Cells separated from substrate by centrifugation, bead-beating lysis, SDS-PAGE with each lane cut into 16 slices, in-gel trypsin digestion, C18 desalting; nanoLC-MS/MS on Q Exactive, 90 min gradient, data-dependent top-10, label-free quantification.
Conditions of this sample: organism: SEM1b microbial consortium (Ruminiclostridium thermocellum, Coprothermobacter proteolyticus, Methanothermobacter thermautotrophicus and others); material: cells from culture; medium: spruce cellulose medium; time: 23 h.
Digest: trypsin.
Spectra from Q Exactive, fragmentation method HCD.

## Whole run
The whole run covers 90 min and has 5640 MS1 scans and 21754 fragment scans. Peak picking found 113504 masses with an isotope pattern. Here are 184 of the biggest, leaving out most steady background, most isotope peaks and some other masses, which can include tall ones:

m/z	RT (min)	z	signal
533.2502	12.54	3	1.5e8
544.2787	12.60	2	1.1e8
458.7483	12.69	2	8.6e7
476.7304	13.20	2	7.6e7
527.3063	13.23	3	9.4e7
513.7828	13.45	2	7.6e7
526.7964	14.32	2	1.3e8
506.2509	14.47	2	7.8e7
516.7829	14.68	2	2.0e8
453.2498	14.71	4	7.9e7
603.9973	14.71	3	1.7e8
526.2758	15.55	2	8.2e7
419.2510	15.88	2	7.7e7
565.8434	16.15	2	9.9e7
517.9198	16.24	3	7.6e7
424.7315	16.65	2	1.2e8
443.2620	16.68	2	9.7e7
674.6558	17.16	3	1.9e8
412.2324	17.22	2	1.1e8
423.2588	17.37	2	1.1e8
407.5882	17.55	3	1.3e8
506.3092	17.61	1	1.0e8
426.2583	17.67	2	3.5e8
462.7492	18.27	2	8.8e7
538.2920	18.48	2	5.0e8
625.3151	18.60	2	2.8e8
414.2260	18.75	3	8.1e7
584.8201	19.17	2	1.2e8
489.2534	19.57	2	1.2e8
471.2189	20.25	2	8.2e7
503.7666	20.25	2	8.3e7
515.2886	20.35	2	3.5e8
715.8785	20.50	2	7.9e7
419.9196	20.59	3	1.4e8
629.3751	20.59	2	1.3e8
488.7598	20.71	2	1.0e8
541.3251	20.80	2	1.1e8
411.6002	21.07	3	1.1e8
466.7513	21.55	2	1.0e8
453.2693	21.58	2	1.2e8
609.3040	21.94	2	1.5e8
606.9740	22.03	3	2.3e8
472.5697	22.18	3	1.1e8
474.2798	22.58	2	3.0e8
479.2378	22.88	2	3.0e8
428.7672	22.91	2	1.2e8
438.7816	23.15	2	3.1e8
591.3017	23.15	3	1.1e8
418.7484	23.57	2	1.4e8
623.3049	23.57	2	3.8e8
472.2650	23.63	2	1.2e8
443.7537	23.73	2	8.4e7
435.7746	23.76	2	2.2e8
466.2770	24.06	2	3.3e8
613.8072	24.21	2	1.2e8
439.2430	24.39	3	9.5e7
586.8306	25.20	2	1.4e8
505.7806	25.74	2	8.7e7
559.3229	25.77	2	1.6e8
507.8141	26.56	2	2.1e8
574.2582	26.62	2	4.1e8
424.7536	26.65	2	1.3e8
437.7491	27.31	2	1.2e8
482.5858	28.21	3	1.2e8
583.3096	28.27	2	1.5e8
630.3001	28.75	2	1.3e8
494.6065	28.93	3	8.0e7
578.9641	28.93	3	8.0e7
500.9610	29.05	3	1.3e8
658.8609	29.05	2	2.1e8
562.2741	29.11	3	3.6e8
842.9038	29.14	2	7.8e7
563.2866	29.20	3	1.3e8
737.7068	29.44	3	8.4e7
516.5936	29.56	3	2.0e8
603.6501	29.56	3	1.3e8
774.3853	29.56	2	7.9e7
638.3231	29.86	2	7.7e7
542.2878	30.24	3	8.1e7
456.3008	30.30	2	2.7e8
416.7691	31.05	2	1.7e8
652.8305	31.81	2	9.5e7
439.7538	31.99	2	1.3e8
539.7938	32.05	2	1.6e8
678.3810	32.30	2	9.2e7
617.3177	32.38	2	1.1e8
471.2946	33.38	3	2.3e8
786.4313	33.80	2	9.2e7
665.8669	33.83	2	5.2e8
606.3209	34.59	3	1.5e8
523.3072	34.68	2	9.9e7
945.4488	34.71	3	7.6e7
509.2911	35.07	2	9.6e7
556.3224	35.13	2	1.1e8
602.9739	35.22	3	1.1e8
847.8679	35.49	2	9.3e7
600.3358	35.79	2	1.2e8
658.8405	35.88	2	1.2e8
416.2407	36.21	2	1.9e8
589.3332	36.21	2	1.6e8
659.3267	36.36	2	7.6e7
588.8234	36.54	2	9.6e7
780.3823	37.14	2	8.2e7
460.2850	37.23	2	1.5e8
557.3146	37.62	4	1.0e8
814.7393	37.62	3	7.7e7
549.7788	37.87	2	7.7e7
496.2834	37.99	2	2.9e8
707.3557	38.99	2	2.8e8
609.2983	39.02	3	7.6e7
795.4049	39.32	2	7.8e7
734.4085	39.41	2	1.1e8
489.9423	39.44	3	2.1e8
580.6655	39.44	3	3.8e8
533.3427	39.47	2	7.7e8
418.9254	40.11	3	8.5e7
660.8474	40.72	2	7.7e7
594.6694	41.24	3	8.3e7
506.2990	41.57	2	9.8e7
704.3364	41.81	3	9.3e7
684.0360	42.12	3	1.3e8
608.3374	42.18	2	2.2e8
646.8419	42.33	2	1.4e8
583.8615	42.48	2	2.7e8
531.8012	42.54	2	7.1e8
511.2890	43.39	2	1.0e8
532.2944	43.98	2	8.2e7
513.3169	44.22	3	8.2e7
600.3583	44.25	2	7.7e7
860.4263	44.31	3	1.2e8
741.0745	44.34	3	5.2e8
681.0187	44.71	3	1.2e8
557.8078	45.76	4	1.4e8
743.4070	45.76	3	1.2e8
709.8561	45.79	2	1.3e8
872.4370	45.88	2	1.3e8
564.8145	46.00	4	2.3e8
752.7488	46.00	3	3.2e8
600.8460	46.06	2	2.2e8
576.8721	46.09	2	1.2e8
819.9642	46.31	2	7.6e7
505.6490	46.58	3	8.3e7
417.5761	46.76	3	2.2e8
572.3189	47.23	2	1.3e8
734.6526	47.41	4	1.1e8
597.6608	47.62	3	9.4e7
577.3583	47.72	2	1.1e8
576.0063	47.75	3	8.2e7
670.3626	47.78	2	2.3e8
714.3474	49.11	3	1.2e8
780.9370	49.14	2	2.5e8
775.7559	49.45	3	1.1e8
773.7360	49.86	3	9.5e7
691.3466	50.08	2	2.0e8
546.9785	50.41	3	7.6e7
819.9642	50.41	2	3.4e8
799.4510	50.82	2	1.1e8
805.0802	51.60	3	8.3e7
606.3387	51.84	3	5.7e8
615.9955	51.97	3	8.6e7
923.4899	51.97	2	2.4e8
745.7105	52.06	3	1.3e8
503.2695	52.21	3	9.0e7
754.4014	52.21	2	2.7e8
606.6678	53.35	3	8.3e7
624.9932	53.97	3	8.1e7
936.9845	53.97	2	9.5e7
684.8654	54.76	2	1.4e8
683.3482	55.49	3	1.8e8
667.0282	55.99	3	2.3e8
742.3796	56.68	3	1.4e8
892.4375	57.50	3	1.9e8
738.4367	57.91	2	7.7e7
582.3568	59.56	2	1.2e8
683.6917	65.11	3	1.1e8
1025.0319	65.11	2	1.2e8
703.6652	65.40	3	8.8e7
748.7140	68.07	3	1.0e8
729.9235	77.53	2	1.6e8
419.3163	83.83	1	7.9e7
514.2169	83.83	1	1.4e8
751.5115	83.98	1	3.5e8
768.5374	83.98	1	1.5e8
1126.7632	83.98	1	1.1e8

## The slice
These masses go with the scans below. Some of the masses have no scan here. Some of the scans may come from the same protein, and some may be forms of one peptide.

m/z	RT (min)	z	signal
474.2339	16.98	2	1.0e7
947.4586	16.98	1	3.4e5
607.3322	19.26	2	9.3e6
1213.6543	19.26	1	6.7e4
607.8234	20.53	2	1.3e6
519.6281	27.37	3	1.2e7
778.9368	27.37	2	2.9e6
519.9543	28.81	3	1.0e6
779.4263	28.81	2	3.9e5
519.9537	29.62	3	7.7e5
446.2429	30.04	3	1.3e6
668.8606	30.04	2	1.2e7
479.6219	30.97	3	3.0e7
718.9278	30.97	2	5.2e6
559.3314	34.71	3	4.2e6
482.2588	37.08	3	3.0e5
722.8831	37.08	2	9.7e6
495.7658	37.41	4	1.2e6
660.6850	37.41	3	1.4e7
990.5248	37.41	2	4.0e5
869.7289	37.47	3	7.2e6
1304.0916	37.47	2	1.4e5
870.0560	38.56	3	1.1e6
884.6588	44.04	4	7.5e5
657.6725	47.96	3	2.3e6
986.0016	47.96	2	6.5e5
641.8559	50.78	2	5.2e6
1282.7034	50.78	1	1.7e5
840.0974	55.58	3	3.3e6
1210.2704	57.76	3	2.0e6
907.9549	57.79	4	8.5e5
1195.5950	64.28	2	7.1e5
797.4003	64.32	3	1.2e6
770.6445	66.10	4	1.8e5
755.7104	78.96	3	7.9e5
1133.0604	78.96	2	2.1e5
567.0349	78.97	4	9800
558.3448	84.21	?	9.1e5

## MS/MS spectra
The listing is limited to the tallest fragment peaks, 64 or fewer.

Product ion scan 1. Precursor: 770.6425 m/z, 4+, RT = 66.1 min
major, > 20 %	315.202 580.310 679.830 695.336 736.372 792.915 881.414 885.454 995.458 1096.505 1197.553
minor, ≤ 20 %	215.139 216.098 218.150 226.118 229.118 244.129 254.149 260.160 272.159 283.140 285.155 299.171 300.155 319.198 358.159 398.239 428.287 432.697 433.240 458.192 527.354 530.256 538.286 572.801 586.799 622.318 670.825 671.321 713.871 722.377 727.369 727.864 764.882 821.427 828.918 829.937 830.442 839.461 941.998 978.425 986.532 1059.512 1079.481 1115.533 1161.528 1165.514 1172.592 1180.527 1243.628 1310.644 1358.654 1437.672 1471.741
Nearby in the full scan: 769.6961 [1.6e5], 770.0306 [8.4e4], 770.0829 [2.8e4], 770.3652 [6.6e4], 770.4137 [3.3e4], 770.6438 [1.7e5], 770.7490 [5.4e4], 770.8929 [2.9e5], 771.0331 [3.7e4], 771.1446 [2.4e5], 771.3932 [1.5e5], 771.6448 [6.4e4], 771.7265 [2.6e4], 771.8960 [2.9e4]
Fragment matches:
* 215.139 = int LT
* 216.098 = int TN
* 218.150 = y2+
* 226.118 = b2-H2O+
* 229.118 = int DI
* 244.129 = b2+
* 299.171 = int IGQ
* 300.155 = int IAD
* 319.198 = y3+
* 358.159 = int DEI
* 432.697 = y7-NH3++
* 433.240 = y4+
* 530.256 = b9++
* 580.310 = y5+
* 586.799 = b10++
* 622.318 = b11++
* 670.825 = b12-H2O++
* 671.321 = b12-NH3++
* 679.830 = b12++
* 695.336 = y6+
* 727.369 = b13-H2O++
* 727.864 = b13-NH3++
* 736.372 = b13++
* 792.915 = b14++
* 821.427 = b15++
* 881.414 = y7+
* 885.454 = b16++
* 941.998 = b17++
* 978.425 = y8-NH3+
* 995.458 = y8+
* 1059.512 = b9+
* 1079.481 = y9-NH3+
* 1096.505 = y9+
* 1172.592 = b10+
* 1180.527 = y10-NH3+
* 1197.553 = y10+
* 1243.628 = b11+
* 1310.644 = y11+
* 1358.654 = b12+
* 1471.741 = b13+
Peptide: DKNSLTRDEIADIIGQITTNWDFNTAK, 99%

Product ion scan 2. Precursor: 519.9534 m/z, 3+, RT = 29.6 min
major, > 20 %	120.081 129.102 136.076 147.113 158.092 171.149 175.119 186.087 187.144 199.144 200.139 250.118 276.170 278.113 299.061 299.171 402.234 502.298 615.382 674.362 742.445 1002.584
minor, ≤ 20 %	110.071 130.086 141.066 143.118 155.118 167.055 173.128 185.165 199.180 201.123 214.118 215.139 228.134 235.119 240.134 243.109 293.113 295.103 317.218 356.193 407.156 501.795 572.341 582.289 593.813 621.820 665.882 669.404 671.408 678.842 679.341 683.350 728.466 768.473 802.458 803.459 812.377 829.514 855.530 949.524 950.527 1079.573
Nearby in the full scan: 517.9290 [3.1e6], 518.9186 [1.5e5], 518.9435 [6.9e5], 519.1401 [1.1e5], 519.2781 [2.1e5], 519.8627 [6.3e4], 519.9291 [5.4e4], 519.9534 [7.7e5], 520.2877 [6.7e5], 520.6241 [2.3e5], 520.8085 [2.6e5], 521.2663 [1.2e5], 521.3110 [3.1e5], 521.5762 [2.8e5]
Fragment matches:
* 129.102 = y1-H2O+
* 130.086 = y1-NH3+
* 147.113 = y1+
* 240.134 = b2-H2O+
* 317.218 = y3+
* 502.298 = y5+
* 582.289 = b5-H2O+
* 615.382 = y6+
* 728.466 = y7+
* 812.377 = b7-H2O+
* 829.514 = y8+
Peptide: EKQN(+0.98)VETLIGQGIK, 50%; or EKQ(+0.98)NVETLIGQGIK, 35%

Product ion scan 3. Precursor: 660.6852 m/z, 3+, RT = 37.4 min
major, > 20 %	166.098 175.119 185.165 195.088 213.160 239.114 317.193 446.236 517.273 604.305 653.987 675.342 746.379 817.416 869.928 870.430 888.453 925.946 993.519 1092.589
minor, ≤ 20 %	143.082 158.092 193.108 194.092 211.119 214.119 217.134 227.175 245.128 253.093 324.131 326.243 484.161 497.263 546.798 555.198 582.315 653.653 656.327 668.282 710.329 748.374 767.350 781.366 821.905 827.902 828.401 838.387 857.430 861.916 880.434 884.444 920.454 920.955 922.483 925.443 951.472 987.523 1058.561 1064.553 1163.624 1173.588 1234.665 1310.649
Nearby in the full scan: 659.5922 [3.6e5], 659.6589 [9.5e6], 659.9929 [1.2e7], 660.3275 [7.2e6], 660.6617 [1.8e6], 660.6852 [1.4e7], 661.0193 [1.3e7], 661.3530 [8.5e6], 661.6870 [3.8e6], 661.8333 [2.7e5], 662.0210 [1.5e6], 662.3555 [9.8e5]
Fragment matches:
* 143.082 = int AA
* 158.092 = y1-NH3+
* 175.119 = y1+
* 185.165 = a2+
* 213.160 = b2+
* 214.119 = int AAA
* 227.175 = int LI
* 253.093 = int HD
* 317.193 = y3+
* 324.131 = int AHD
* 326.243 = b3+
* 446.236 = y4+
* 484.161 = int C(+57.02)AHD
* 497.263 = b9++
* 517.273 = y5+
* 546.798 = b10++
* 582.315 = b11++
* 604.305 = y6+
* 675.342 = y7+
* 746.379 = y8+
* 817.416 = y9+
* 827.902 = y17++
* 828.401 = y17++ M+1
* 884.444 = y18++
* 888.453 = y10+
* 922.483 = b8+
* 987.523 = y11+
* 993.519 = b9+
* 1058.561 = y12+
* 1092.589 = b10+
* 1163.624 = b11+
* 1173.588 = y13+
* 1234.665 = b12+
* 1310.649 = y14+
Peptide: VLILC(+57.02)AHDAVAAAASAEAAR, 99%

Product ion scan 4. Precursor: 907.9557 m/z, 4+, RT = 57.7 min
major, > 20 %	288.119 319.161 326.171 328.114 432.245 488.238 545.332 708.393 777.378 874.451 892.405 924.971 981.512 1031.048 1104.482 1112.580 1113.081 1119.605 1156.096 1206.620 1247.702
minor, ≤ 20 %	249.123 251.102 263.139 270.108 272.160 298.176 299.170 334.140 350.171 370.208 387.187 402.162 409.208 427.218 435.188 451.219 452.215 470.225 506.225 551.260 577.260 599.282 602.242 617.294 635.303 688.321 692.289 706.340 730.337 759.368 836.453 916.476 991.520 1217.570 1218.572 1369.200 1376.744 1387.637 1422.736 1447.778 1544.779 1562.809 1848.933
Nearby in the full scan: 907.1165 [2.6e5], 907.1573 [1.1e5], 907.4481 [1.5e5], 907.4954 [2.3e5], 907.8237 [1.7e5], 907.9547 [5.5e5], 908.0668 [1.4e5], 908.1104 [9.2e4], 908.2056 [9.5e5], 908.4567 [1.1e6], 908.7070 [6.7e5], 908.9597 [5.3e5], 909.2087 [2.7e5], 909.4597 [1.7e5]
Fragment matches:
* 249.123 = int TF
* 251.102 = int SY
* 263.139 = int YV
* 270.108 = int ADT-H2O
* 272.160 = b3+
* 288.119 = int ADT
* 319.161 = y3+
* 326.171 = int PDI
* 328.114 = int DPD
* 350.171 = int SYV
* 387.187 = b4+
* 402.162 = int TGQD
* 427.218 = int PDIT
* 432.245 = y4+
* 435.188 = int ADTF
* 451.219 = int TSYV
* 470.225 = b5-H2O+
* 488.238 = b5+
* 545.332 = y5+
* 617.294 = b6-H2O+
* 635.303 = b6+
* 706.340 = b7+
* 708.393 = y6+
* 759.368 = b8-H2O+
* 777.378 = b8+
* 836.453 = y7+
* 874.451 = y16++
* 892.405 = b9+
* 924.971 = y17++
* 981.512 = y18++
* 1031.048 = y19++
* 1104.482 = b11+
* 1112.580 = y20++
* 1113.081 = y20++ M+1
* 1119.605 = y10+
* 1156.096 = y21++
* 1206.620 = y22++
* 1217.570 = b12+
* 1218.572 = b12+ M+1
* 1247.702 = y11+
* 1369.200 = y25++
* 1376.744 = y12+
* 1387.637 = b14-H2O+
* 1447.778 = y13+
* 1562.809 = y14+
* 1848.933 = y17+
Peptide: SIADTFAADPDITSYVITGQDAEKPSVQYIIDGK, 99%

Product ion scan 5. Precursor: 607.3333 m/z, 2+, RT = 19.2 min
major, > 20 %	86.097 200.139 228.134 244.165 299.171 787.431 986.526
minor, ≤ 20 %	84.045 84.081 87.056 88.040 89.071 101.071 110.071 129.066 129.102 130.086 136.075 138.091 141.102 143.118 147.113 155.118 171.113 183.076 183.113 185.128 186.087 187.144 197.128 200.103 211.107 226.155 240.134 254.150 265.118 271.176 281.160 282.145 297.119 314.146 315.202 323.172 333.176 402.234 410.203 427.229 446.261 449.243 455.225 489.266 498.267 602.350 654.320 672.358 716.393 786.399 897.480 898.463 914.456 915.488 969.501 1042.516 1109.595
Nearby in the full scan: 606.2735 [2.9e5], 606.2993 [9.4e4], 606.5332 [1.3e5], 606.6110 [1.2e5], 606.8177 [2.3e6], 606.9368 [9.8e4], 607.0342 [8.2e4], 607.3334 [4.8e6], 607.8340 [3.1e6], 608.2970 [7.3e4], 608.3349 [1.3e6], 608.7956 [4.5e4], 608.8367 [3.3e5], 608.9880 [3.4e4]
Fragment matches:
* 84.045 = imm(Q-NH3)
* 84.081 = imm(K-NH3)
* 86.097 = imm(L/I)
* 87.056 = a1+
* 101.071 = imm(Q)
* 129.102 = y1-H2O+
* 130.086 = y1-NH3+
* 147.113 = y1+
* 185.128 = int LA
* 186.087 = int AN
* 200.103 = int AQ
* 200.139 = a2+
* 211.107 = b2-NH3+
* 226.155 = y2-H2O+
* 228.134 = b2+
* 244.165 = y2+
* 271.176 = a3+
* 281.160 = b3-H2O+
* 282.145 = b3-NH3+
* 299.171 = b3+
* 314.146 = int QAN
* 315.202 = y3+
* 402.234 = y4+
* 410.203 = b4-NH3+
* 427.229 = b4+
* 449.243 = y9-H2O++
* 489.266 = y5+
* 498.267 = b5+
* 602.350 = y6+
* 716.393 = y7+
* 787.431 = y8+
* 897.480 = y9-H2O+
* 898.463 = y9-NH3+
* 915.488 = y9+
* 969.501 = y10-NH3+
* 986.526 = y10+
Peptide: NLAQANLSSAPK, 99%
Probable second peptide in the scan: GLGAGANPEIGEK (2+, m/z 606.82): b2+ 171.113, y3+ 333.176, y4+ 446.261, y6+ 672.358, y7+ 786.399, y9+ 914.456, y11+ 1042.516

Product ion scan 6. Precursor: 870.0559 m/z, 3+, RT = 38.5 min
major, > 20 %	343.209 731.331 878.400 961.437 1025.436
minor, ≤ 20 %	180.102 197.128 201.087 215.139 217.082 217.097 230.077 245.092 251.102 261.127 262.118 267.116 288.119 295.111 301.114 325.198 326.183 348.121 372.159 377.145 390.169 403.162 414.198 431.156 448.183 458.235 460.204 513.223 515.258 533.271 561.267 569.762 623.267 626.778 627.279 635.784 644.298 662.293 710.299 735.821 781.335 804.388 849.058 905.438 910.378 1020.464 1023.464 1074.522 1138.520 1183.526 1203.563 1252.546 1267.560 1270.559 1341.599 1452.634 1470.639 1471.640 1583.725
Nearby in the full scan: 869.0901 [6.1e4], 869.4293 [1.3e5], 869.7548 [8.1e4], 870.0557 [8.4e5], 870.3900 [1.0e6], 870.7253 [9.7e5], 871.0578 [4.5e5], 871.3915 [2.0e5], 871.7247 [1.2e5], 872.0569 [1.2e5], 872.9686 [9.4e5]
Fragment matches:
* 201.087 = int AE
* 217.082 = int DT
* 230.077 = int ND
* 245.092 = b2-NH3+
* 251.102 = int YS
* 261.127 = int IM(+15.99)
* 262.118 = b2+
* 267.116 = int M(+15.99)F-CO
* 288.119 = int SAE
* 295.111 = int M(+15.99)F
* 301.114 = int NDA
* 325.198 = y3-H2O+
* 326.183 = y3-NH3+
* 343.209 = y3+
* 372.159 = int EIM(+15.99)-H2O
* 377.145 = b3+
* 390.169 = int EIM(+15.99)
* 414.198 = int NDAL
* 431.156 = b4-NH3+
* 448.183 = b4+
* 458.235 = y4+
* 460.204 = int KDTD
* 513.223 = y9++
* 515.258 = y5+
* 533.271 = a5+
* 561.267 = b5+
* 569.762 = y10++
* 626.778 = b11-H2O++
* 627.279 = y6-NH3+
* 635.784 = b11++
* 644.298 = y6+
* 662.293 = b12-H2O++
* 731.331 = y7+
* 735.821 = b13++
* 804.388 = b7+
* 878.400 = y8+
* 905.438 = b8+
* 961.437 = y9-CH4SO+
* 1020.464 = b9+
* 1025.436 = y9+
* 1074.522 = y10-CH4SO+
* 1138.520 = y10+
* 1183.526 = b10+
* 1203.563 = y11-CH4SO+
* 1252.546 = b11-H2O+
* 1267.560 = y11+
* 1270.559 = b11+
* 1341.599 = b12+
* 1452.634 = b13-H2O+
* 1470.639 = b13+
* 1471.640 = b13+ M+1
* 1583.725 = b14+
Peptide: FNDALKDTDYSAEIM(+15.99)FSQ(+0.98)GDPAR, 99%

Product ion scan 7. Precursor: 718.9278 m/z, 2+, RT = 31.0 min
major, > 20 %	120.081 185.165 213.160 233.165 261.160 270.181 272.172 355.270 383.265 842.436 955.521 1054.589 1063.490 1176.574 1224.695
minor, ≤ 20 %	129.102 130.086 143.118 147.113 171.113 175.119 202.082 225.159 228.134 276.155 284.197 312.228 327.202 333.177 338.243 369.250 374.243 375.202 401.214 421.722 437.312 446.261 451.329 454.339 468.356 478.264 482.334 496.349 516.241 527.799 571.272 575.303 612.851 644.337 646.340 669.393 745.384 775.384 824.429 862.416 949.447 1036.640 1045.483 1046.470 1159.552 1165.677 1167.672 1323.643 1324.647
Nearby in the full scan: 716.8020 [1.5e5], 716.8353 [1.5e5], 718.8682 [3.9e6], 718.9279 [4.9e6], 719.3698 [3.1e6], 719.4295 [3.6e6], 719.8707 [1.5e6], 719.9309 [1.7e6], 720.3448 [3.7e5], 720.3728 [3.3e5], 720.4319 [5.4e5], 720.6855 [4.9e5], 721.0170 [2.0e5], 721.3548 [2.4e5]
Fragment matches:
* 143.118 = int IG-CO
* 171.113 = int IG
* 175.119 = y1+
* 185.165 = a2+
* 213.160 = b2+
* 270.181 = b3+
* 272.172 = y2+
* 284.197 = int IGI
* 327.202 = int PTK
* 355.270 = a4+
* 383.265 = b4+
* 401.214 = y3+
* 421.722 = y7++
* 454.339 = a5+
* 478.264 = y8++
* 482.334 = b5+
* 516.241 = y4+
* 527.799 = y9++
* 571.272 = int PTKDE
* 612.851 = y11++
* 644.337 = y5+
* 669.393 = y12++
* 745.384 = y6+
* 824.429 = y7-H2O+
* 842.436 = y7+
* 955.521 = y8+
* 1036.640 = b10+
* 1054.589 = y9+
* 1165.677 = b11+
* 1167.672 = y10+
* 1224.695 = y11+
Peptide: VIGIVLPTKDEPR, 99%

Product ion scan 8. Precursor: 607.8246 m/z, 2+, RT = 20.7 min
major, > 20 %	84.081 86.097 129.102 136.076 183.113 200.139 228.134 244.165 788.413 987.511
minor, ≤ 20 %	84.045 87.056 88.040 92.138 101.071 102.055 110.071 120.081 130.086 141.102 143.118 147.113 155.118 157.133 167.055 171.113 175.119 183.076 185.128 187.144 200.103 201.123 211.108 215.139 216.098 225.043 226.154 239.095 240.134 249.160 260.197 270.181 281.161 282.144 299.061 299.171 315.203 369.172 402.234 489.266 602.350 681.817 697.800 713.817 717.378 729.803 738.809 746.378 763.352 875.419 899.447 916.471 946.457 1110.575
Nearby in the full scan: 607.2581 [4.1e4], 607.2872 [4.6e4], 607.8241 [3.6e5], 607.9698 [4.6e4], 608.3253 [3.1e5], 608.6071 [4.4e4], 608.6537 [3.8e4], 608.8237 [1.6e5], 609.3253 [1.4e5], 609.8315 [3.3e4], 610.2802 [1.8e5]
Compared with scan 5, this peptide measures about 0.98 Da heavier. Recurring here: that scan's b2+, b3+, y1+, y2+, y3+, y4+, y5+ and y6+. Moved by the same mass: scan 5's y7+ to 717.378, y8+ to 788.413, y9+ to 916.471, y10+ to 987.511.
Fragment matches:
* 84.045 = imm(Q-NH3)
* 84.081 = imm(K-NH3)
* 86.097 = imm(L/I)
* 87.056 = a1+
* 101.071 = imm(Q)
* 129.102 = y1-H2O+
* 130.086 = y1-NH3+
* 147.113 = y1+
* 157.133 = int LA-CO
* 183.113 = int LS-H2O
* 185.128 = int LA
* 200.103 = int AQ
* 200.139 = a2+
* 201.123 = int LS
* 211.108 = b2-NH3+
* 226.154 = y2-H2O+
* 228.134 = b2+
* 244.165 = y2+
* 281.161 = b3-H2O+
* 282.144 = b3-NH3+
* 299.171 = b3+
* 315.203 = y3+
* 402.234 = y4+
* 489.266 = y5+
* 602.350 = y6+
* 717.378 = y7+
* 788.413 = y8+
* 899.447 = y9-NH3+
* 916.471 = y9+
* 987.511 = y10+
Peptide: NLAQAN(+0.98)LSSAPK, 99%

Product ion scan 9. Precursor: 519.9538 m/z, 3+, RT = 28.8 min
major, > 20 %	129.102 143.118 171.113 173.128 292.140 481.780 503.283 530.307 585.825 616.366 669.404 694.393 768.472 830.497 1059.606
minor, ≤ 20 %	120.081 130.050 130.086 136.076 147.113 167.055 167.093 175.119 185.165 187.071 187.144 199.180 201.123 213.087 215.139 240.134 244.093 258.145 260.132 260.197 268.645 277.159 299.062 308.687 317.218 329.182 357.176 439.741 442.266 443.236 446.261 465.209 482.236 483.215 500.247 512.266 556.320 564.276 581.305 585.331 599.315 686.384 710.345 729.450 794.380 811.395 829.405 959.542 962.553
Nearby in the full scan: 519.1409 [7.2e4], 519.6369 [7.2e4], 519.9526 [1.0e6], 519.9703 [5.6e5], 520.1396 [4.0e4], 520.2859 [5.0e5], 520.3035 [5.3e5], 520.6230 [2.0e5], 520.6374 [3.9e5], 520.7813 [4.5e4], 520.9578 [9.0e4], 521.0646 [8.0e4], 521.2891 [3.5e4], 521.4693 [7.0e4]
Fragment matches:
* 129.102 = y1-H2O+
* 130.086 = y1-NH3+
* 147.113 = y1+
* 240.134 = b2-H2O+
* 244.093 = int GQ(+0.98)G
* 258.145 = b2+
* 260.197 = y2+
* 308.687 = y6++
* 317.218 = y3+
* 357.176 = int IGQ(+0.98)G
* 446.261 = y4+
* 482.236 = b4-H2O+
* 483.215 = b4-NH3+
* 500.247 = b4+
* 503.283 = y5+
* 581.305 = b5-H2O+
* 599.315 = b5+
* 616.366 = y6+
* 710.345 = b6-H2O+
* 729.450 = y7+
* 811.395 = b7-H2O+
* 829.405 = b7+
* 830.497 = y8+
* 959.542 = y9+
Peptide: EKQNVETLIGQ(+0.98)GIK, 99%

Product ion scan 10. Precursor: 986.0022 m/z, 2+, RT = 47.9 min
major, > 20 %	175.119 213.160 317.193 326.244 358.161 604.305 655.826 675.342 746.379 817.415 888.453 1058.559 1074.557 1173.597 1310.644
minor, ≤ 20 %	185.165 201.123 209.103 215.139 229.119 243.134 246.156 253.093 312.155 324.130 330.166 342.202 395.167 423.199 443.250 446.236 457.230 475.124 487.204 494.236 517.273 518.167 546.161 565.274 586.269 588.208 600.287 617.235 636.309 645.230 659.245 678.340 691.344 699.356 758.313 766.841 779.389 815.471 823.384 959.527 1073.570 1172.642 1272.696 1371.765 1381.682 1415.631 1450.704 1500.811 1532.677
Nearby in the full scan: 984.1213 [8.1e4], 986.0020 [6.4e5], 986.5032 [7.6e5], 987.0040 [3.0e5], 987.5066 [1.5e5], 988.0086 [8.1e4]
Compared with scan 3, the neutral mass is about 9.04 Da lighter. Recurring here: that scan's y5+, y6+, y7+, y8+, y9+, y10+, y12+ and y14+. Shifted by that mass, divided by the ion's charge: scan 3's y17++ to 823.384.
Fragment matches:
* 175.119 = y1+
* 185.165 = a2+
* 209.103 = int AH
* 213.160 = b2+
* 246.156 = y2+
* 253.093 = int HD
* 317.193 = y3+
* 324.130 = int AHD
* 326.244 = b3+
* 395.167 = int AHDA
* 423.199 = int HDAV
* 446.236 = y4+
* 475.124 = int C(+47.98)AHD
* 517.273 = y5+
* 604.305 = y6+
* 655.826 = y14++
* 675.342 = y7+
* 691.344 = y15++
* 746.379 = y8+
* 766.841 = y16++
* 817.415 = y9+
* 823.384 = y17++
* 888.453 = y10+
* 1058.559 = y12+
* 1310.644 = y14+
* 1381.682 = y15+
* 1532.677 = y16+
Peptide: VLILC(+47.98)AHDAVAAAASAEAAR, 90%

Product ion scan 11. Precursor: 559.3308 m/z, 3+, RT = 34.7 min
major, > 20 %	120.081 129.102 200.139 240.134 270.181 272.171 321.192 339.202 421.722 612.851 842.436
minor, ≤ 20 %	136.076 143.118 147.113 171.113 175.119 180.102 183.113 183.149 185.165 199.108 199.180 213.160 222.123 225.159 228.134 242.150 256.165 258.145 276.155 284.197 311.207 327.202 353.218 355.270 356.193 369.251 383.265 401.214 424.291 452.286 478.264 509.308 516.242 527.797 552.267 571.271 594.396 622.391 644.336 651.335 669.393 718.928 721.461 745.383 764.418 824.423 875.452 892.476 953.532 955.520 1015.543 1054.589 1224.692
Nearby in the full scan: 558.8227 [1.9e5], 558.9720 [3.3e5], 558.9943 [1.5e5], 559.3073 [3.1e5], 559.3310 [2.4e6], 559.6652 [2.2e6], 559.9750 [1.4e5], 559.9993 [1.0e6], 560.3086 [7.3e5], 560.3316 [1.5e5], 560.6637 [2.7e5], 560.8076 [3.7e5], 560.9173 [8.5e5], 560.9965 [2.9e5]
Relative to scan 7, the neutral mass is about 239.13 Da heavier. The peaks in common include scan 7's y7++, y8+, y8++, y9+, y9++, y11+, y11++ and y12++. Shifted by that mass: that scan's b2+ to 452.286 (b4+ here), b3+ to 509.308 (b5+ here), b4+ to 622.391 (b6+ here), b5+ to 721.461 (b7+ here).
Fragment matches:
* 143.118 = int IG-CO
* 171.113 = int IG
* 175.119 = y1+
* 185.165 = int VI-CO
* 199.108 = int PT
* 213.160 = int VI
* 222.123 = b2-H2O+
* 240.134 = b2+
* 270.181 = int VIG
* 272.171 = y2+
* 284.197 = int IGI
* 311.207 = a3+
* 321.192 = b3-H2O+
* 327.202 = int PTK
* 339.202 = b3+
* 383.265 = int VIGI
* 401.214 = y3+
* 421.722 = y7++
* 424.291 = a4+
* 452.286 = b4+
* 478.264 = y8++
* 509.308 = b5+
* 516.242 = y4+
* 527.797 = y9++
* 571.271 = int PTKDE
* 594.396 = a6+
* 612.851 = y11++
* 622.391 = b6+
* 644.336 = y5+
* 669.393 = y12++
* 718.928 = y13++
* 721.461 = b7+
* 745.383 = y6+
* 824.423 = y7-H2O+
* 842.436 = y7+
* 955.520 = y8+
* 1054.589 = y9+
* 1224.692 = y11+
Peptide: (-17.03)-QKVIGIVLPTKDEPR, 99%

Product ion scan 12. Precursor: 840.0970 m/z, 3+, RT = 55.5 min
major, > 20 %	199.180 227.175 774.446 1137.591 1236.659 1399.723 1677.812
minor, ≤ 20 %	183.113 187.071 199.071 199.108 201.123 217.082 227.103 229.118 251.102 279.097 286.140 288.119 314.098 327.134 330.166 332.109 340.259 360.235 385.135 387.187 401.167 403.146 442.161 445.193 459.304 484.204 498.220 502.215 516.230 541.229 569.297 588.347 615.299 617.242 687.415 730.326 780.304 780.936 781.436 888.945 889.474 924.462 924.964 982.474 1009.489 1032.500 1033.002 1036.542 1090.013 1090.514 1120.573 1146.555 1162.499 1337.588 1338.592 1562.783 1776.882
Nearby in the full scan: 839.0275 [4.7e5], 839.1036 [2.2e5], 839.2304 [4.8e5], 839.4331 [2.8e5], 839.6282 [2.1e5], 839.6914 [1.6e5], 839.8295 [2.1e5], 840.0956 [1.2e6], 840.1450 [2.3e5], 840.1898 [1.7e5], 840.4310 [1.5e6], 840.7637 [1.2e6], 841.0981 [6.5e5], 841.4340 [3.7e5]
Fragment matches:
* 183.113 = int VT-H2O
* 187.071 = int DA
* 199.071 = int DT-H2O
* 199.180 = a2+
* 201.123 = int VT
* 217.082 = int DT
* 227.175 = b2+
* 229.118 = int LD
* 251.102 = int DY-CO
* 279.097 = int DY
* 286.140 = int DAV
* 288.119 = int TDA
* 314.098 = int DTD-H2O
* 327.134 = int YY
* 330.166 = int LDT
* 332.109 = int DTD
* 340.259 = b3+
* 360.235 = y3+
* 387.187 = int TDAV
* 401.167 = int DAVD
* 403.146 = int DTDA
* 442.161 = int DYY
* 445.193 = int LDTD
* 459.304 = y4+
* 541.229 = int VDYY
* 569.297 = y10++
* 588.347 = y5+
* 687.415 = y6+
* 774.446 = y7+
* 888.945 = y15++
* 889.474 = y8+
* 924.462 = y16++
* 924.964 = y16++ M+1
* 1032.500 = y18++
* 1033.002 = y18++ M+1
* 1036.542 = y9+
* 1090.013 = y19++
* 1090.514 = y19++ M+1
* 1120.573 = y10-NH3+
* 1137.591 = y10+
* 1146.555 = y20++
* 1236.659 = y11+
* 1399.723 = y12+
* 1562.783 = y13+
* 1677.812 = y14+
* 1776.882 = y15+
Peptide: LILDTDAVDYYVTFDSVEVGRK, 99%

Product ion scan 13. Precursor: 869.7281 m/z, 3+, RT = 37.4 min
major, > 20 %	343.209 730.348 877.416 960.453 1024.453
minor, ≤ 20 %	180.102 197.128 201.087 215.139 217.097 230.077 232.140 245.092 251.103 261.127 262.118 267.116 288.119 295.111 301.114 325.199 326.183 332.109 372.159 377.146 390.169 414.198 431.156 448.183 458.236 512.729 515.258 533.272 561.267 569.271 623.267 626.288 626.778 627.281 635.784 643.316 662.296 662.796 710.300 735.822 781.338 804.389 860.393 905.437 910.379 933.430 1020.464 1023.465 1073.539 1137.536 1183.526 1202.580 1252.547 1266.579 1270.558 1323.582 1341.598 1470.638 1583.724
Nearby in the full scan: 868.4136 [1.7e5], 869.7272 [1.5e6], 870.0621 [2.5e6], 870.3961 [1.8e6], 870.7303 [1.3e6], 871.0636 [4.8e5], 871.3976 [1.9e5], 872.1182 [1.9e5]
Relative to scan 6, this peptide measures about 0.98 Da lighter. Recurring here: scan 6's b11++, b12+, b13+, b13++, b14+, y3+, y4+ and y5+. Moved by the same mass, divided by the ion's charge: scan 6's y6+ to 643.316, y7+ to 730.348, y8+ to 877.416, y9+ to 1024.453, y9++ to 512.729.
Fragment matches:
* 201.087 = int AE
* 230.077 = int ND
* 245.092 = b2-NH3+
* 251.103 = int YS
* 261.127 = int IM(+15.99)
* 262.118 = b2+
* 267.116 = int M(+15.99)F-CO
* 288.119 = int SAE
* 295.111 = int M(+15.99)F
* 301.114 = int NDA
* 325.199 = y3-H2O+
* 326.183 = y3-NH3+
* 332.109 = int DTD
* 343.209 = y3+
* 372.159 = int EIM(+15.99)-H2O
* 377.146 = b3+
* 390.169 = int EIM(+15.99)
* 414.198 = int NDAL
* 431.156 = b4-NH3+
* 448.183 = b4+
* 458.236 = y4+
* 512.729 = y9++
* 515.258 = y5+
* 533.272 = a5+
* 561.267 = b5+
* 569.271 = y10++
* 626.288 = y6-NH3+
* 626.778 = b11-H2O++
* 627.281 = b11-H2O++ M+1
* 635.784 = b11++
* 643.316 = y6+
* 662.296 = b12-H2O++
* 662.796 = b12-H2O++ M+1
* 730.348 = y7+
* 735.822 = b13++
* 804.389 = b7+
* 860.393 = y8-NH3+
* 877.416 = y8+
* 905.437 = b8+
* 960.453 = y9-CH4SO+
* 1020.464 = b9+
* 1024.453 = y9+
* 1073.539 = y10-CH4SO+
* 1137.536 = y10+
* 1183.526 = b10+
* 1202.580 = y11-CH4SO+
* 1252.547 = b11-H2O+
* 1266.579 = y11+
* 1270.558 = b11+
* 1323.582 = b12-H2O+
* 1341.598 = b12+
* 1470.638 = b13+
* 1583.724 = b14+
Peptide: FNDALKDTDYSAEIM(+15.99)FSQGDPAR, 99%

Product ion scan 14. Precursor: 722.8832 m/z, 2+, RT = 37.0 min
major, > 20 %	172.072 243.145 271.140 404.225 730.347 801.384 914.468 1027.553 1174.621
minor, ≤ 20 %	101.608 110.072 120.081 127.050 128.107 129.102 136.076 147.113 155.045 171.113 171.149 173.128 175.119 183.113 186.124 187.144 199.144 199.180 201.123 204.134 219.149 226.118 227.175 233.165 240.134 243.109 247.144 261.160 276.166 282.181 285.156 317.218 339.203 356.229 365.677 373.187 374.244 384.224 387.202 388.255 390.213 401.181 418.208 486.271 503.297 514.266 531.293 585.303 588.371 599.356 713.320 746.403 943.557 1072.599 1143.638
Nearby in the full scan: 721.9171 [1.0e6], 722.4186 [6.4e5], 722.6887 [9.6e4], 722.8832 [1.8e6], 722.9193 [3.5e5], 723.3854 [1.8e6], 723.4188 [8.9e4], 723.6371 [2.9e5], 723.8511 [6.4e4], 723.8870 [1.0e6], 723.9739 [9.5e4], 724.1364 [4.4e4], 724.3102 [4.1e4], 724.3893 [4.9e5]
Fragment matches:
* 120.081 = imm(F)
* 155.045 = b2-NH3+
* 172.072 = b2+
* 175.119 = y1+
* 199.180 = int IL-CO
* 219.149 = int VF-CO
* 227.175 = int IL
* 233.165 = int FI-CO
* 243.145 = a3+
* 247.144 = int VF
* 261.160 = int FI
* 271.140 = b3+
* 282.181 = int LAP
* 365.677 = y7++
* 374.244 = int FIL
* 387.202 = y4-NH3+
* 390.213 = a4+
* 401.181 = b4-NH3+
* 404.225 = y4+
* 418.208 = b4+
* 503.297 = a5+
* 514.266 = b5-NH3+
* 531.293 = b5+
* 713.320 = y7-NH3+
* 730.347 = y7+
* 801.384 = y8+
* 914.468 = y9+
* 1027.553 = y10+
* 1174.621 = y11+
Peptide: GNVFILAPNDGTAR, 99%

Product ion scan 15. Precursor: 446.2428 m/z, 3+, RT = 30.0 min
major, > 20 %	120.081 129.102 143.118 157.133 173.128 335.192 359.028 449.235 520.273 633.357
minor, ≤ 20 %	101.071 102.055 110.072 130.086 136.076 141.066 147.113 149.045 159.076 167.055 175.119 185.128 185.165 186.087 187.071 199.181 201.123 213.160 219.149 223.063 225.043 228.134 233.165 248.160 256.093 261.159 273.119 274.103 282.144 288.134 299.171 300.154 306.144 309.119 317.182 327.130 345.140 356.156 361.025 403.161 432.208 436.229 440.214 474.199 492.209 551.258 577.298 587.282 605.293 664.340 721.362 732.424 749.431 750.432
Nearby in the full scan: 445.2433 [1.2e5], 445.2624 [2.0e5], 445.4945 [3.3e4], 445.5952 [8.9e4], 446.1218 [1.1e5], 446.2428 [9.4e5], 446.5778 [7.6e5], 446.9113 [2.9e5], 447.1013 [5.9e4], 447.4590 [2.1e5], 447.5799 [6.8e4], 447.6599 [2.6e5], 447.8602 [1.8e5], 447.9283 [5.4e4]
Fragment matches:
* 120.081 = imm(F)
* 129.102 = y1-H2O+
* 130.086 = y1-NH3+
* 141.066 = int GT-H2O
* 147.113 = y1+
* 157.133 = a2+
* 159.076 = int GT
* 185.128 = b2+
* 185.165 = int VI-CO
* 186.087 = int AN
* 187.071 = int AD
* 213.160 = int VI
* 248.160 = y2+
* 256.093 = int DGT-H2O
* 273.119 = int ANS
* 274.103 = int DGT
* 282.144 = b3-H2O+
* 288.134 = int GTF-H2O
* 299.171 = int IAN
* 300.154 = b3+
* 306.144 = int GTF
* 317.182 = y6++
* 335.192 = y3+
* 345.140 = int ADGT
* 432.208 = y4-NH3+
* 440.214 = b5-H2O+
* 449.235 = y4+
* 520.273 = y5+
* 577.298 = a6+
* 587.282 = b6-H2O+
* 605.293 = b6+
* 633.357 = y6+
* 732.424 = y7+
Peptide: IADGTFVIANSTK, 99%

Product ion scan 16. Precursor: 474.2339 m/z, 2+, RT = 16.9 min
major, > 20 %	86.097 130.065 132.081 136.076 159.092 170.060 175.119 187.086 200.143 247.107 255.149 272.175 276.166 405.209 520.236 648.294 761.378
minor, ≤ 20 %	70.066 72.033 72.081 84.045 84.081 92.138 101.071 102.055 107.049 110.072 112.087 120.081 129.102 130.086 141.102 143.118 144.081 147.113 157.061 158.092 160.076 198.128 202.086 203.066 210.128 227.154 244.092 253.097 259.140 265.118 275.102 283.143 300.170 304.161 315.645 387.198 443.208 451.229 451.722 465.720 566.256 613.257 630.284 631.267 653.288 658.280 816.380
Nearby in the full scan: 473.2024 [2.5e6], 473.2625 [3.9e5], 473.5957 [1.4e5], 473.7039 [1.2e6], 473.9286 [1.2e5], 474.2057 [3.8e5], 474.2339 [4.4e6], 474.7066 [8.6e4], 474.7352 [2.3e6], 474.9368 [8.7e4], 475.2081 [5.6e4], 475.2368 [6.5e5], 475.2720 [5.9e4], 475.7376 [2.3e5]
Fragment matches:
* 84.045 = imm(E-H2O)
* 86.097 = imm(L/I)
* 101.071 = imm(Q)
* 102.055 = imm(E)
* 112.087 = imm(R-NH3)
* 158.092 = y1-NH3+
* 159.092 = imm(W)
* 175.119 = y1+
* 244.092 = int QD
* 259.140 = y2-NH3+
* 272.175 = a2+
* 276.166 = y2+
* 300.170 = b2+
* 315.645 = y5-H2O++
* 387.198 = y3-H2O+
* 405.209 = y3+
* 465.720 = prec-NH3++
* 520.236 = y4+
* 630.284 = y5-H2O+
* 631.267 = y5-NH3+
* 648.294 = y5+
* 761.378 = y6+
Peptide: WIQDETR, 99%

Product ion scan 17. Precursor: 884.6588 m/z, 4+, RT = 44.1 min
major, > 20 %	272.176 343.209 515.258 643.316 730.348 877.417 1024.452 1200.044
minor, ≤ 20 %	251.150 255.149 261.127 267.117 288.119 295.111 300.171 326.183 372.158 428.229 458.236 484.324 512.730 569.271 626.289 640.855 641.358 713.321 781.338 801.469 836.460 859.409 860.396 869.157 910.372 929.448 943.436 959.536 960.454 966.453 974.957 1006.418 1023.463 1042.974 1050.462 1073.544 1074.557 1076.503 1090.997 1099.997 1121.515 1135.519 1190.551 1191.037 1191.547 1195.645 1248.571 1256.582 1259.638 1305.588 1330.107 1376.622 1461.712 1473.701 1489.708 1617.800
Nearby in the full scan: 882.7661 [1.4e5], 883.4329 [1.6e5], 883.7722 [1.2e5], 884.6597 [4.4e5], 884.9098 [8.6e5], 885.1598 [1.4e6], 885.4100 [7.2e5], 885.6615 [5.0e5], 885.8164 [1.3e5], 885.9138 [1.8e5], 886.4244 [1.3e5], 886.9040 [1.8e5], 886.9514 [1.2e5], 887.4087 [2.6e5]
Against scan 13, the neutral mass is about 928.44 Da heavier. The peaks in common include that scan's y4+, y5+, y6+, y7+, y8+, y9+, y9++ and y10++. Moved by the same mass, divided by the ion's charge: that scan's b2+ to 1190.551 (b9+ here), b3+ to 1305.588 (b10+ here), b4+ to 1376.622 (b11+ here), b5+ to 1489.708 (b12+ here), b11++ to 1099.997 (b18++ here).
Fragment matches:
* 261.127 = int IM(+15.99)
* 267.117 = int M(+15.99)F-CO
* 272.176 = a2+
* 288.119 = int SAE
* 295.111 = int M(+15.99)F
* 300.171 = b2+
* 326.183 = y3-NH3+
* 343.209 = y3+
* 428.229 = b3+
* 458.236 = y4+
* 512.730 = y9++
* 515.258 = y5+
* 569.271 = y10++
* 626.289 = y6-NH3+
* 643.316 = y6+
* 713.321 = y7-NH3+
* 730.348 = y7+
* 859.409 = y8-H2O+
* 860.396 = y8-NH3+
* 877.417 = y8+
* 929.448 = b7+
* 960.454 = y9-CH4SO+
* 974.957 = b16++
* 1024.452 = y9+
* 1073.544 = y10-CH4SO+
* 1090.997 = b18-H2O++
* 1099.997 = b18++
* 1135.519 = b19++
* 1190.551 = b9+
* 1191.037 = b20-H2O++
* 1191.547 = b20-H2O++ M+1
* 1200.044 = b20++
* 1248.571 = y11-H2O+
* 1256.582 = b21++
* 1305.588 = b10+
* 1330.107 = b22++
* 1376.622 = b11+
* 1461.712 = a12+
* 1489.708 = b12+
* 1617.800 = b13+
Peptide: WIQDETRFNDALKDTDYSAEIM(+15.99)FSQGDPAR, 99%

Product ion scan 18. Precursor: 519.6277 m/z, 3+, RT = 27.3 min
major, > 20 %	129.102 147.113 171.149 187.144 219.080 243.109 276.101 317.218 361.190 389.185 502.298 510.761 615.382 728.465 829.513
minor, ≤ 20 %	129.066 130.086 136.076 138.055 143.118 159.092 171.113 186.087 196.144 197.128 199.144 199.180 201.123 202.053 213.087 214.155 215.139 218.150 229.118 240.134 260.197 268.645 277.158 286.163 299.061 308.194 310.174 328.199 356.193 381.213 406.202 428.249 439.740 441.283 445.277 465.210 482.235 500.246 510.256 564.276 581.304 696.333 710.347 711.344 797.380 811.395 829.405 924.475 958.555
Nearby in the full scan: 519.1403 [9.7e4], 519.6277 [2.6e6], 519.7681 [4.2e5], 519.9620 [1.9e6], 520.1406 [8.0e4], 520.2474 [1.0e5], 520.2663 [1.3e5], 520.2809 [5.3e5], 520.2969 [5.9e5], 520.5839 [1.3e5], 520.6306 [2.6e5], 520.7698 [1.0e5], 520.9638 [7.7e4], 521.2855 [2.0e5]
Relative to scan 9, this peptide measures about 0.98 Da lighter. Recurring here: that scan's b4+, b7+, y1+, y2+ and y3+. Shifted by that mass, divided by the ion's charge: scan 9's y4+ to 445.277, y5+ to 502.298, y6+ to 615.382, y6++ to 308.194, y7+ to 728.465.
Fragment matches:
* 129.102 = y1-H2O+
* 130.086 = y1-NH3+
* 143.118 = int IG-CO
* 147.113 = y1+
* 171.113 = int IG
* 186.087 = int GQ
* 187.144 = int TL-CO
* 197.128 = int TL-H2O
* 201.123 = int VE-CO
* 215.139 = int TL
* 229.118 = int VE
* 240.134 = b2-H2O+
* 243.109 = int QN
* 260.197 = y2+
* 308.194 = y6++
* 317.218 = y3+
* 356.193 = int IGQG
* 406.202 = b7-H2O++
* 428.249 = y4-NH3+
* 445.277 = y4+
* 482.235 = b4-H2O+
* 500.246 = b4+
* 502.298 = y5+
* 581.304 = b5-H2O+
* 615.382 = y6+
* 710.347 = b6-H2O+
* 728.465 = y7+
* 811.395 = b7-H2O+
* 829.405 = b7+
* 829.513 = y8+
* 924.475 = b8-H2O+
* 958.555 = y9+
Peptide: EKQNVETLIGQGIK, 99%

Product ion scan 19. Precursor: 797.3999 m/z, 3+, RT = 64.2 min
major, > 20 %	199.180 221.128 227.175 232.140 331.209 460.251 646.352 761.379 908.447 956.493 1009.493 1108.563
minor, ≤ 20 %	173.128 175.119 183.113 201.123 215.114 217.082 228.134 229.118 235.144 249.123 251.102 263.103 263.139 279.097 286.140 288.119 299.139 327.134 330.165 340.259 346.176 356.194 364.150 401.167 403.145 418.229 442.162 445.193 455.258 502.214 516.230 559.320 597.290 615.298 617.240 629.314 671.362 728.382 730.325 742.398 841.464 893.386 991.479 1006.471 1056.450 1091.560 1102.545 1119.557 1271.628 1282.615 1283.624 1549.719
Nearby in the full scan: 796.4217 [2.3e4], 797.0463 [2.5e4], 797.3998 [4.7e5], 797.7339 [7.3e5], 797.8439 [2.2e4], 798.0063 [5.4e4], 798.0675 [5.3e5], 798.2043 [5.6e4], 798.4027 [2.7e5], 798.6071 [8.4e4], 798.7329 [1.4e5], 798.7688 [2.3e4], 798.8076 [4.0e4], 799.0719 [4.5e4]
Against scan 12, this peptide measures about 128.09 Da lighter. Shared peaks include that scan's b2+ and b3+. Moved by the same mass: that scan's y3+ to 232.140 (y2+ here), y4+ to 331.209 (y3+ here), y5+ to 460.251 (y4+ here), y6+ to 559.320 (y5+ here), y7+ to 646.352 (y6+ here).
Fragment matches:
* 173.128 = int VT-CO
* 175.119 = y1+
* 183.113 = int VT-H2O
* 199.180 = a2+
* 201.123 = int VT
* 215.114 = y2-NH3+
* 217.082 = int DT
* 221.128 = int TF-CO
* 227.175 = b2+
* 229.118 = int LD
* 232.140 = y2+
* 235.144 = int YV-CO
* 249.123 = int TF
* 251.102 = int DY-CO
* 263.103 = int FD
* 263.139 = int YV
* 279.097 = int DY
* 286.140 = int DAV
* 288.119 = int TDA
* 299.139 = int YY-CO
* 327.134 = int YY
* 330.165 = int LDT
* 331.209 = y3+
* 340.259 = b3+
* 364.150 = int TFD
* 401.167 = int DAVD
* 403.145 = int DTDA
* 442.162 = int DYY
* 445.193 = int LDTD
* 460.251 = y4+
* 559.320 = y5+
* 646.352 = y6+
* 671.362 = b6+
* 742.398 = b7+
* 761.379 = y7+
* 841.464 = b8+
* 908.447 = y8+
* 956.493 = b9+
* 991.479 = y9-H2O+
* 1009.493 = y9+
* 1091.560 = a10+
* 1108.563 = y10+
* 1119.557 = b10+
* 1271.628 = y11+
* 1282.615 = b11+
* 1283.624 = b11+ M+1
* 1549.719 = y13+
Peptide: LILDTDAVDYYVTFDSVEVGR, 99%

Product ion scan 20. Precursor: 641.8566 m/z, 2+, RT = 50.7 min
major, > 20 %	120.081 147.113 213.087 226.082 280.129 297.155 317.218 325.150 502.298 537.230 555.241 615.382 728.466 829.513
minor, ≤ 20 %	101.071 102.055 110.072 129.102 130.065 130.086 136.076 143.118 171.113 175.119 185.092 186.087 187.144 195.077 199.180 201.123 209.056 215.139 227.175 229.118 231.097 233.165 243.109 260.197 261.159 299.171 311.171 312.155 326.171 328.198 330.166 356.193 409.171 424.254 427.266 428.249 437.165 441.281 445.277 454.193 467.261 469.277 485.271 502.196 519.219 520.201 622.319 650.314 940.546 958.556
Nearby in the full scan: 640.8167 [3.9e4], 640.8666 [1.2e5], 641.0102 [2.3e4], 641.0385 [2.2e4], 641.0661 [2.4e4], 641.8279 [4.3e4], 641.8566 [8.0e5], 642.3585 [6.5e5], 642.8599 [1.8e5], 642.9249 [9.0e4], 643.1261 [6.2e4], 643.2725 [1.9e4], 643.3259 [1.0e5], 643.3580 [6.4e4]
Relative to scan 18, the neutral mass is about 274.16 Da lighter. Recurring here: that scan's y2+, y3+, y4+, y5+, y6+, y7+, y8+ and y9+. Shifted by that mass: that scan's b4+ to 226.082 (b2+ here), b7+ to 555.241 (b5+ here).
Fragment matches:
* 101.071 = imm(Q)
* 102.055 = imm(E)
* 129.102 = y1-H2O+
* 130.086 = y1-NH3+
* 143.118 = int IG-CO
* 147.113 = y1+
* 171.113 = int IG
* 186.087 = int GQ
* 187.144 = int TL-CO
* 199.180 = int LI-CO
* 201.123 = int VE-CO
* 209.056 = b2-NH3+
* 213.087 = int ET-H2O
* 215.139 = int TL
* 226.082 = b2+
* 227.175 = int LI
* 229.118 = int VE
* 231.097 = int ET
* 243.109 = int GQG
* 260.197 = y2+
* 297.155 = a3+
* 299.171 = int IGQ
* 312.155 = int VET-H2O
* 317.218 = y3+
* 325.150 = b3+
* 330.166 = int VET
* 356.193 = int IGQG
* 427.266 = y4-H2O+
* 428.249 = y4-NH3+
* 437.165 = b4-NH3+
* 445.277 = y4+
* 454.193 = b4+
* 485.271 = y5-NH3+
* 502.298 = y5+
* 537.230 = b5-H2O+
* 555.241 = b5+
* 615.382 = y6+
* 650.314 = b6-H2O+
* 728.466 = y7+
* 829.513 = y8+
* 940.546 = y9-H2O+
* 958.556 = y9+
Peptide: (-17.03)-QNVETLIGQGIK, 99%

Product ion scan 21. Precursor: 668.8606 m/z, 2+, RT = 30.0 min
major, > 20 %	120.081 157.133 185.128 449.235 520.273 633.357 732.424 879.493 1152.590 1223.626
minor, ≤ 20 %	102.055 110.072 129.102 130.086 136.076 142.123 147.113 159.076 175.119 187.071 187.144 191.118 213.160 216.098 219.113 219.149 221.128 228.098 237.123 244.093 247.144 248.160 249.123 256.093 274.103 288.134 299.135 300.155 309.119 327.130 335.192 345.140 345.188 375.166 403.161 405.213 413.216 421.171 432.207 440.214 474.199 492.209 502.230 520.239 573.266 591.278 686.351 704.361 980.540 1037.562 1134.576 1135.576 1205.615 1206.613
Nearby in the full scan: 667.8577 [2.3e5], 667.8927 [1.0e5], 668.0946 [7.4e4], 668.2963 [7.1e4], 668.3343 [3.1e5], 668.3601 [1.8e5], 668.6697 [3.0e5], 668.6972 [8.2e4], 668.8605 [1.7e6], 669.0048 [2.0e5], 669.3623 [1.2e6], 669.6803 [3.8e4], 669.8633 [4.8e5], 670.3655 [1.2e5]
The same neutral mass as scan 15, in a different charge state and at about the same time. Recurring here: that scan's b3+, y1+, y2+, y3+, y4+, y5+, y6+ and y7+.
Fragment matches:
* 120.081 = imm(F)
* 129.102 = y1-H2O+
* 130.086 = y1-NH3+
* 147.113 = y1+
* 157.133 = a2+
* 159.076 = int GT
* 185.128 = b2+
* 187.071 = int AD
* 213.160 = int VI
* 219.149 = int FV-CO
* 221.128 = int TF-CO
* 244.093 = int ADG
* 247.144 = int FV
* 248.160 = y2+
* 249.123 = int TF
* 256.093 = int DGT-H2O
* 274.103 = int DGT
* 300.155 = b3+
* 335.192 = y3+
* 345.140 = int ADGT
* 405.213 = int GTFV
* 421.171 = int DGTF
* 432.207 = y4-NH3+
* 440.214 = b5-H2O+
* 449.235 = y4+
* 520.273 = y5+
* 633.357 = y6+
* 686.351 = b7-H2O+
* 704.361 = b7+
* 732.424 = y7+
* 879.493 = y8+
* 980.540 = y9+
* 1037.562 = y10+
* 1134.576 = y11-H2O+
* 1135.576 = y11-H2O+ M+1
* 1152.590 = y11+
* 1205.615 = y12-H2O+
* 1206.613 = y12-H2O+ M+1
* 1223.626 = y12+
Peptide: IADGTFVIANSTK, 99%

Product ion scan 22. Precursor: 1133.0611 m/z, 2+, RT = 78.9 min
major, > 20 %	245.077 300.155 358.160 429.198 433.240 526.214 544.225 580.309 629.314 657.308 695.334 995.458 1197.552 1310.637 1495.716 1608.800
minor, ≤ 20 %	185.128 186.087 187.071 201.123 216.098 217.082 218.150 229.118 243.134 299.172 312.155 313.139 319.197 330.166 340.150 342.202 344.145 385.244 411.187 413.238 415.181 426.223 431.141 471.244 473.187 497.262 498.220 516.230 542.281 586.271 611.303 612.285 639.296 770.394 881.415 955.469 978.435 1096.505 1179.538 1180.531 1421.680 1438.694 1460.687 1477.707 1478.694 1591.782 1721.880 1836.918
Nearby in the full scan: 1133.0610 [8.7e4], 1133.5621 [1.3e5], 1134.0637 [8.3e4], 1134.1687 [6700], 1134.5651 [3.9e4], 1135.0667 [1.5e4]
Compared with scan 1, the neutral mass is about 814.43 Da lighter. The peaks in common include scan 1's y4+, y5+, y6+, y7+, y8+, y9+, y10+ and y11+. Moved by the same mass: scan 1's b9+ to 245.077 (b2+ here), b10+ to 358.160 (b3+ here), b11+ to 429.198 (b4+ here), b12+ to 544.225 (b5+ here), b13+ to 657.308 (b6+ here).
Fragment matches:
* 185.128 = int IA
* 186.087 = int GQ
* 187.071 = int AD
* 201.123 = y2-NH3+
* 216.098 = int TN
* 217.082 = a2+
* 218.150 = y2+
* 229.118 = int DI
* 243.134 = int EI
* 245.077 = b2+
* 299.172 = int IGQ
* 300.155 = int IAD
* 319.197 = y3+
* 330.166 = a3+
* 340.150 = b3-H2O+
* 342.202 = int DII
* 358.160 = b3+
* 411.187 = b4-H2O+
* 413.238 = int IADI
* 429.198 = b4+
* 433.240 = y4+
* 516.230 = a5+
* 526.214 = b5-H2O+
* 544.225 = b5+
* 580.309 = y5+
* 629.314 = a6+
* 639.296 = b6-H2O+
* 657.308 = b6+
* 695.334 = y6+
* 770.394 = b7+
* 881.415 = y7+
* 955.469 = b9+
* 978.435 = y8-NH3+
* 995.458 = y8+
* 1096.505 = y9+
* 1179.538 = y10-H2O+
* 1180.531 = y10-NH3+
* 1197.552 = y10+
* 1310.637 = y11+
* 1421.680 = y12-NH3+
* 1438.694 = y12+
* 1477.707 = y13-H2O+
* 1478.694 = y13-NH3+
* 1495.716 = y13+
* 1591.782 = y14-NH3+
* 1608.800 = y14+
* 1721.880 = y15+
* 1836.918 = y16+
Peptide: DEIADIIGQITTNWDFNTAK, 99%

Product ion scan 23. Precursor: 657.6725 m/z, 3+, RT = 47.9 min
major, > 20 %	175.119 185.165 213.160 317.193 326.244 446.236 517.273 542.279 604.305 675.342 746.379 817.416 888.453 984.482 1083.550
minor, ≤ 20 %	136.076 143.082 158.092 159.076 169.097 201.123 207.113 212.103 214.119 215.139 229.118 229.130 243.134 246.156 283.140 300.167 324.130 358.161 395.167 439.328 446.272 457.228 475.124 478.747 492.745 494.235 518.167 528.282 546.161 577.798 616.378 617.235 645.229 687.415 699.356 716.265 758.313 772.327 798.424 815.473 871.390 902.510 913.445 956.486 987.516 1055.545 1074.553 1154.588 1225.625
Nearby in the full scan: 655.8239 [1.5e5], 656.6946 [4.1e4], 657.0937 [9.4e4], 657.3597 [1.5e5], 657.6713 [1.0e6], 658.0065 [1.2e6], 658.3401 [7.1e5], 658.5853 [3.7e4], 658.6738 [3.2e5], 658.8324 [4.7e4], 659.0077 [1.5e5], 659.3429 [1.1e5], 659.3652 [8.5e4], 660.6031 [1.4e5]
The same neutral mass as scan 10, at another charge and at about the same time. The peaks in common include scan 10's y3+, y4+, y5+, y6+, y7+, y8+, y9+ and y10+.
Fragment matches:
* 143.082 = int AA
* 158.092 = y1-NH3+
* 159.076 = int AS
* 175.119 = y1+
* 185.165 = a2+
* 213.160 = b2+
* 214.119 = int AAA
* 229.130 = y2-NH3+
* 246.156 = y2+
* 300.167 = y3-NH3+
* 317.193 = y3+
* 324.130 = int AHD
* 326.244 = b3+
* 395.167 = int AHDA
* 439.328 = b4+
* 446.236 = y4+
* 457.228 = b8++
* 475.124 = int C(+47.98)AHD
* 492.745 = b9++
* 517.273 = y5+
* 542.279 = b10++
* 577.798 = b11++
* 604.305 = y6+
* 675.342 = y7+
* 746.379 = y8+
* 798.424 = b7+
* 817.416 = y9+
* 888.453 = y10+
* 913.445 = b8+
* 956.486 = a9+
* 984.482 = b9+
* 987.516 = y11+
* 1083.550 = b10+
* 1154.588 = b11+
* 1225.625 = b12+
Peptide: VLILC(+47.98)AHDAVAAAASAEAAR, 85%

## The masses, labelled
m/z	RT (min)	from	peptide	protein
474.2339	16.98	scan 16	WIQDETR	rbsB
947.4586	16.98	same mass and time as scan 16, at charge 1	WIQDETR	rbsB
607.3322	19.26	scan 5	NLAQANLSSAPK	rbsB
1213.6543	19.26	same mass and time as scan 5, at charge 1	NLAQANLSSAPK	rbsB
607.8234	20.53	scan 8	NLAQAN(+0.98)LSSAPK	rbsB
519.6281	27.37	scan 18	EKQNVETLIGQGIK	rbsB
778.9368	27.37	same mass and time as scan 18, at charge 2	EKQNVETLIGQGIK	rbsB
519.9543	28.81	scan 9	EKQNVETLIGQ(+0.98)GIK	rbsB
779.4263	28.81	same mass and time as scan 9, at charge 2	EKQNVETLIGQ(+0.98)GIK	rbsB
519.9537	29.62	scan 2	EKQN(+0.98)VETLIGQGIK (site uncertain)	rbsB
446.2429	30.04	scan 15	IADGTFVIANSTK	rbsB
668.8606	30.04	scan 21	IADGTFVIANSTK	rbsB
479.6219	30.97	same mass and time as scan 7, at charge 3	VIGIVLPTKDEPR	rbsB
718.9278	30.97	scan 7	VIGIVLPTKDEPR	rbsB
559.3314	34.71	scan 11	(-17.03)-QKVIGIVLPTKDEPR	rbsB
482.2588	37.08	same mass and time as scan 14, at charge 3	GNVFILAPNDGTAR	rbsB
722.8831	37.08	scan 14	GNVFILAPNDGTAR	rbsB
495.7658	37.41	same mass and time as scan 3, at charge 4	VLILC(+57.02)AHDAVAAAASAEAAR	rbsB
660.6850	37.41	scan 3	VLILC(+57.02)AHDAVAAAASAEAAR	rbsB
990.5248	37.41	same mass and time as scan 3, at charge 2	VLILC(+57.02)AHDAVAAAASAEAAR	rbsB
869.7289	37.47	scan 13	FNDALKDTDYSAEIM(+15.99)FSQGDPAR	rbsB
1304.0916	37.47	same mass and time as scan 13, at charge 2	FNDALKDTDYSAEIM(+15.99)FSQGDPAR	rbsB
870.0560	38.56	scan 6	FNDALKDTDYSAEIM(+15.99)FSQ(+0.98)GDPAR	rbsB
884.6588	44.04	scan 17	WIQDETRFNDALKDTDYSAEIM(+15.99)FSQGDPAR	rbsB
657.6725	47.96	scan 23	VLILC(+47.98)AHDAVAAAASAEAAR	rbsB
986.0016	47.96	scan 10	VLILC(+47.98)AHDAVAAAASAEAAR	rbsB
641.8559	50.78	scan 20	(-17.03)-QNVETLIGQGIK	rbsB
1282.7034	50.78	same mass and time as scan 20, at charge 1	(-17.03)-QNVETLIGQGIK	rbsB
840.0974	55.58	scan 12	LILDTDAVDYYVTFDSVEVGRK	rbsB
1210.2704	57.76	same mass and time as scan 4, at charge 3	SIADTFAADPDITSYVITGQDAEKPSVQYIIDGK	rbsB
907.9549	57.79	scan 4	SIADTFAADPDITSYVITGQDAEKPSVQYIIDGK	rbsB
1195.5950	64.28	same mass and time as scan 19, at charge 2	LILDTDAVDYYVTFDSVEVGR	rbsB
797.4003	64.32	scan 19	LILDTDAVDYYVTFDSVEVGR	rbsB
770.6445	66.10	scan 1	DKNSLTRDEIADIIGQITTNWDFNTAK	rbsB
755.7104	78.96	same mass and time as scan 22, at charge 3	DEIADIIGQITTNWDFNTAK	rbsB
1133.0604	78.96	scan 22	DEIADIIGQITTNWDFNTAK	rbsB
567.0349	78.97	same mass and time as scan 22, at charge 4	DEIADIIGQITTNWDFNTAK	rbsB
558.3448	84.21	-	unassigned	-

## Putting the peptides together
- Scans 1, 2, 3, 4, 5, 6, 7, 8, 9, 10, 11, 12, 13, 14, 15, 16, 17, 18, 19, 20, 21, 22 and 23: 16 peptides of Periplasmic sugar-binding protein (rbsB, B5Y8T2, Coprothermobacter proteolyticus). These scans cover residues 32-110, 122-143, 186-198, 204-242 and 246-293 of its 370 residues.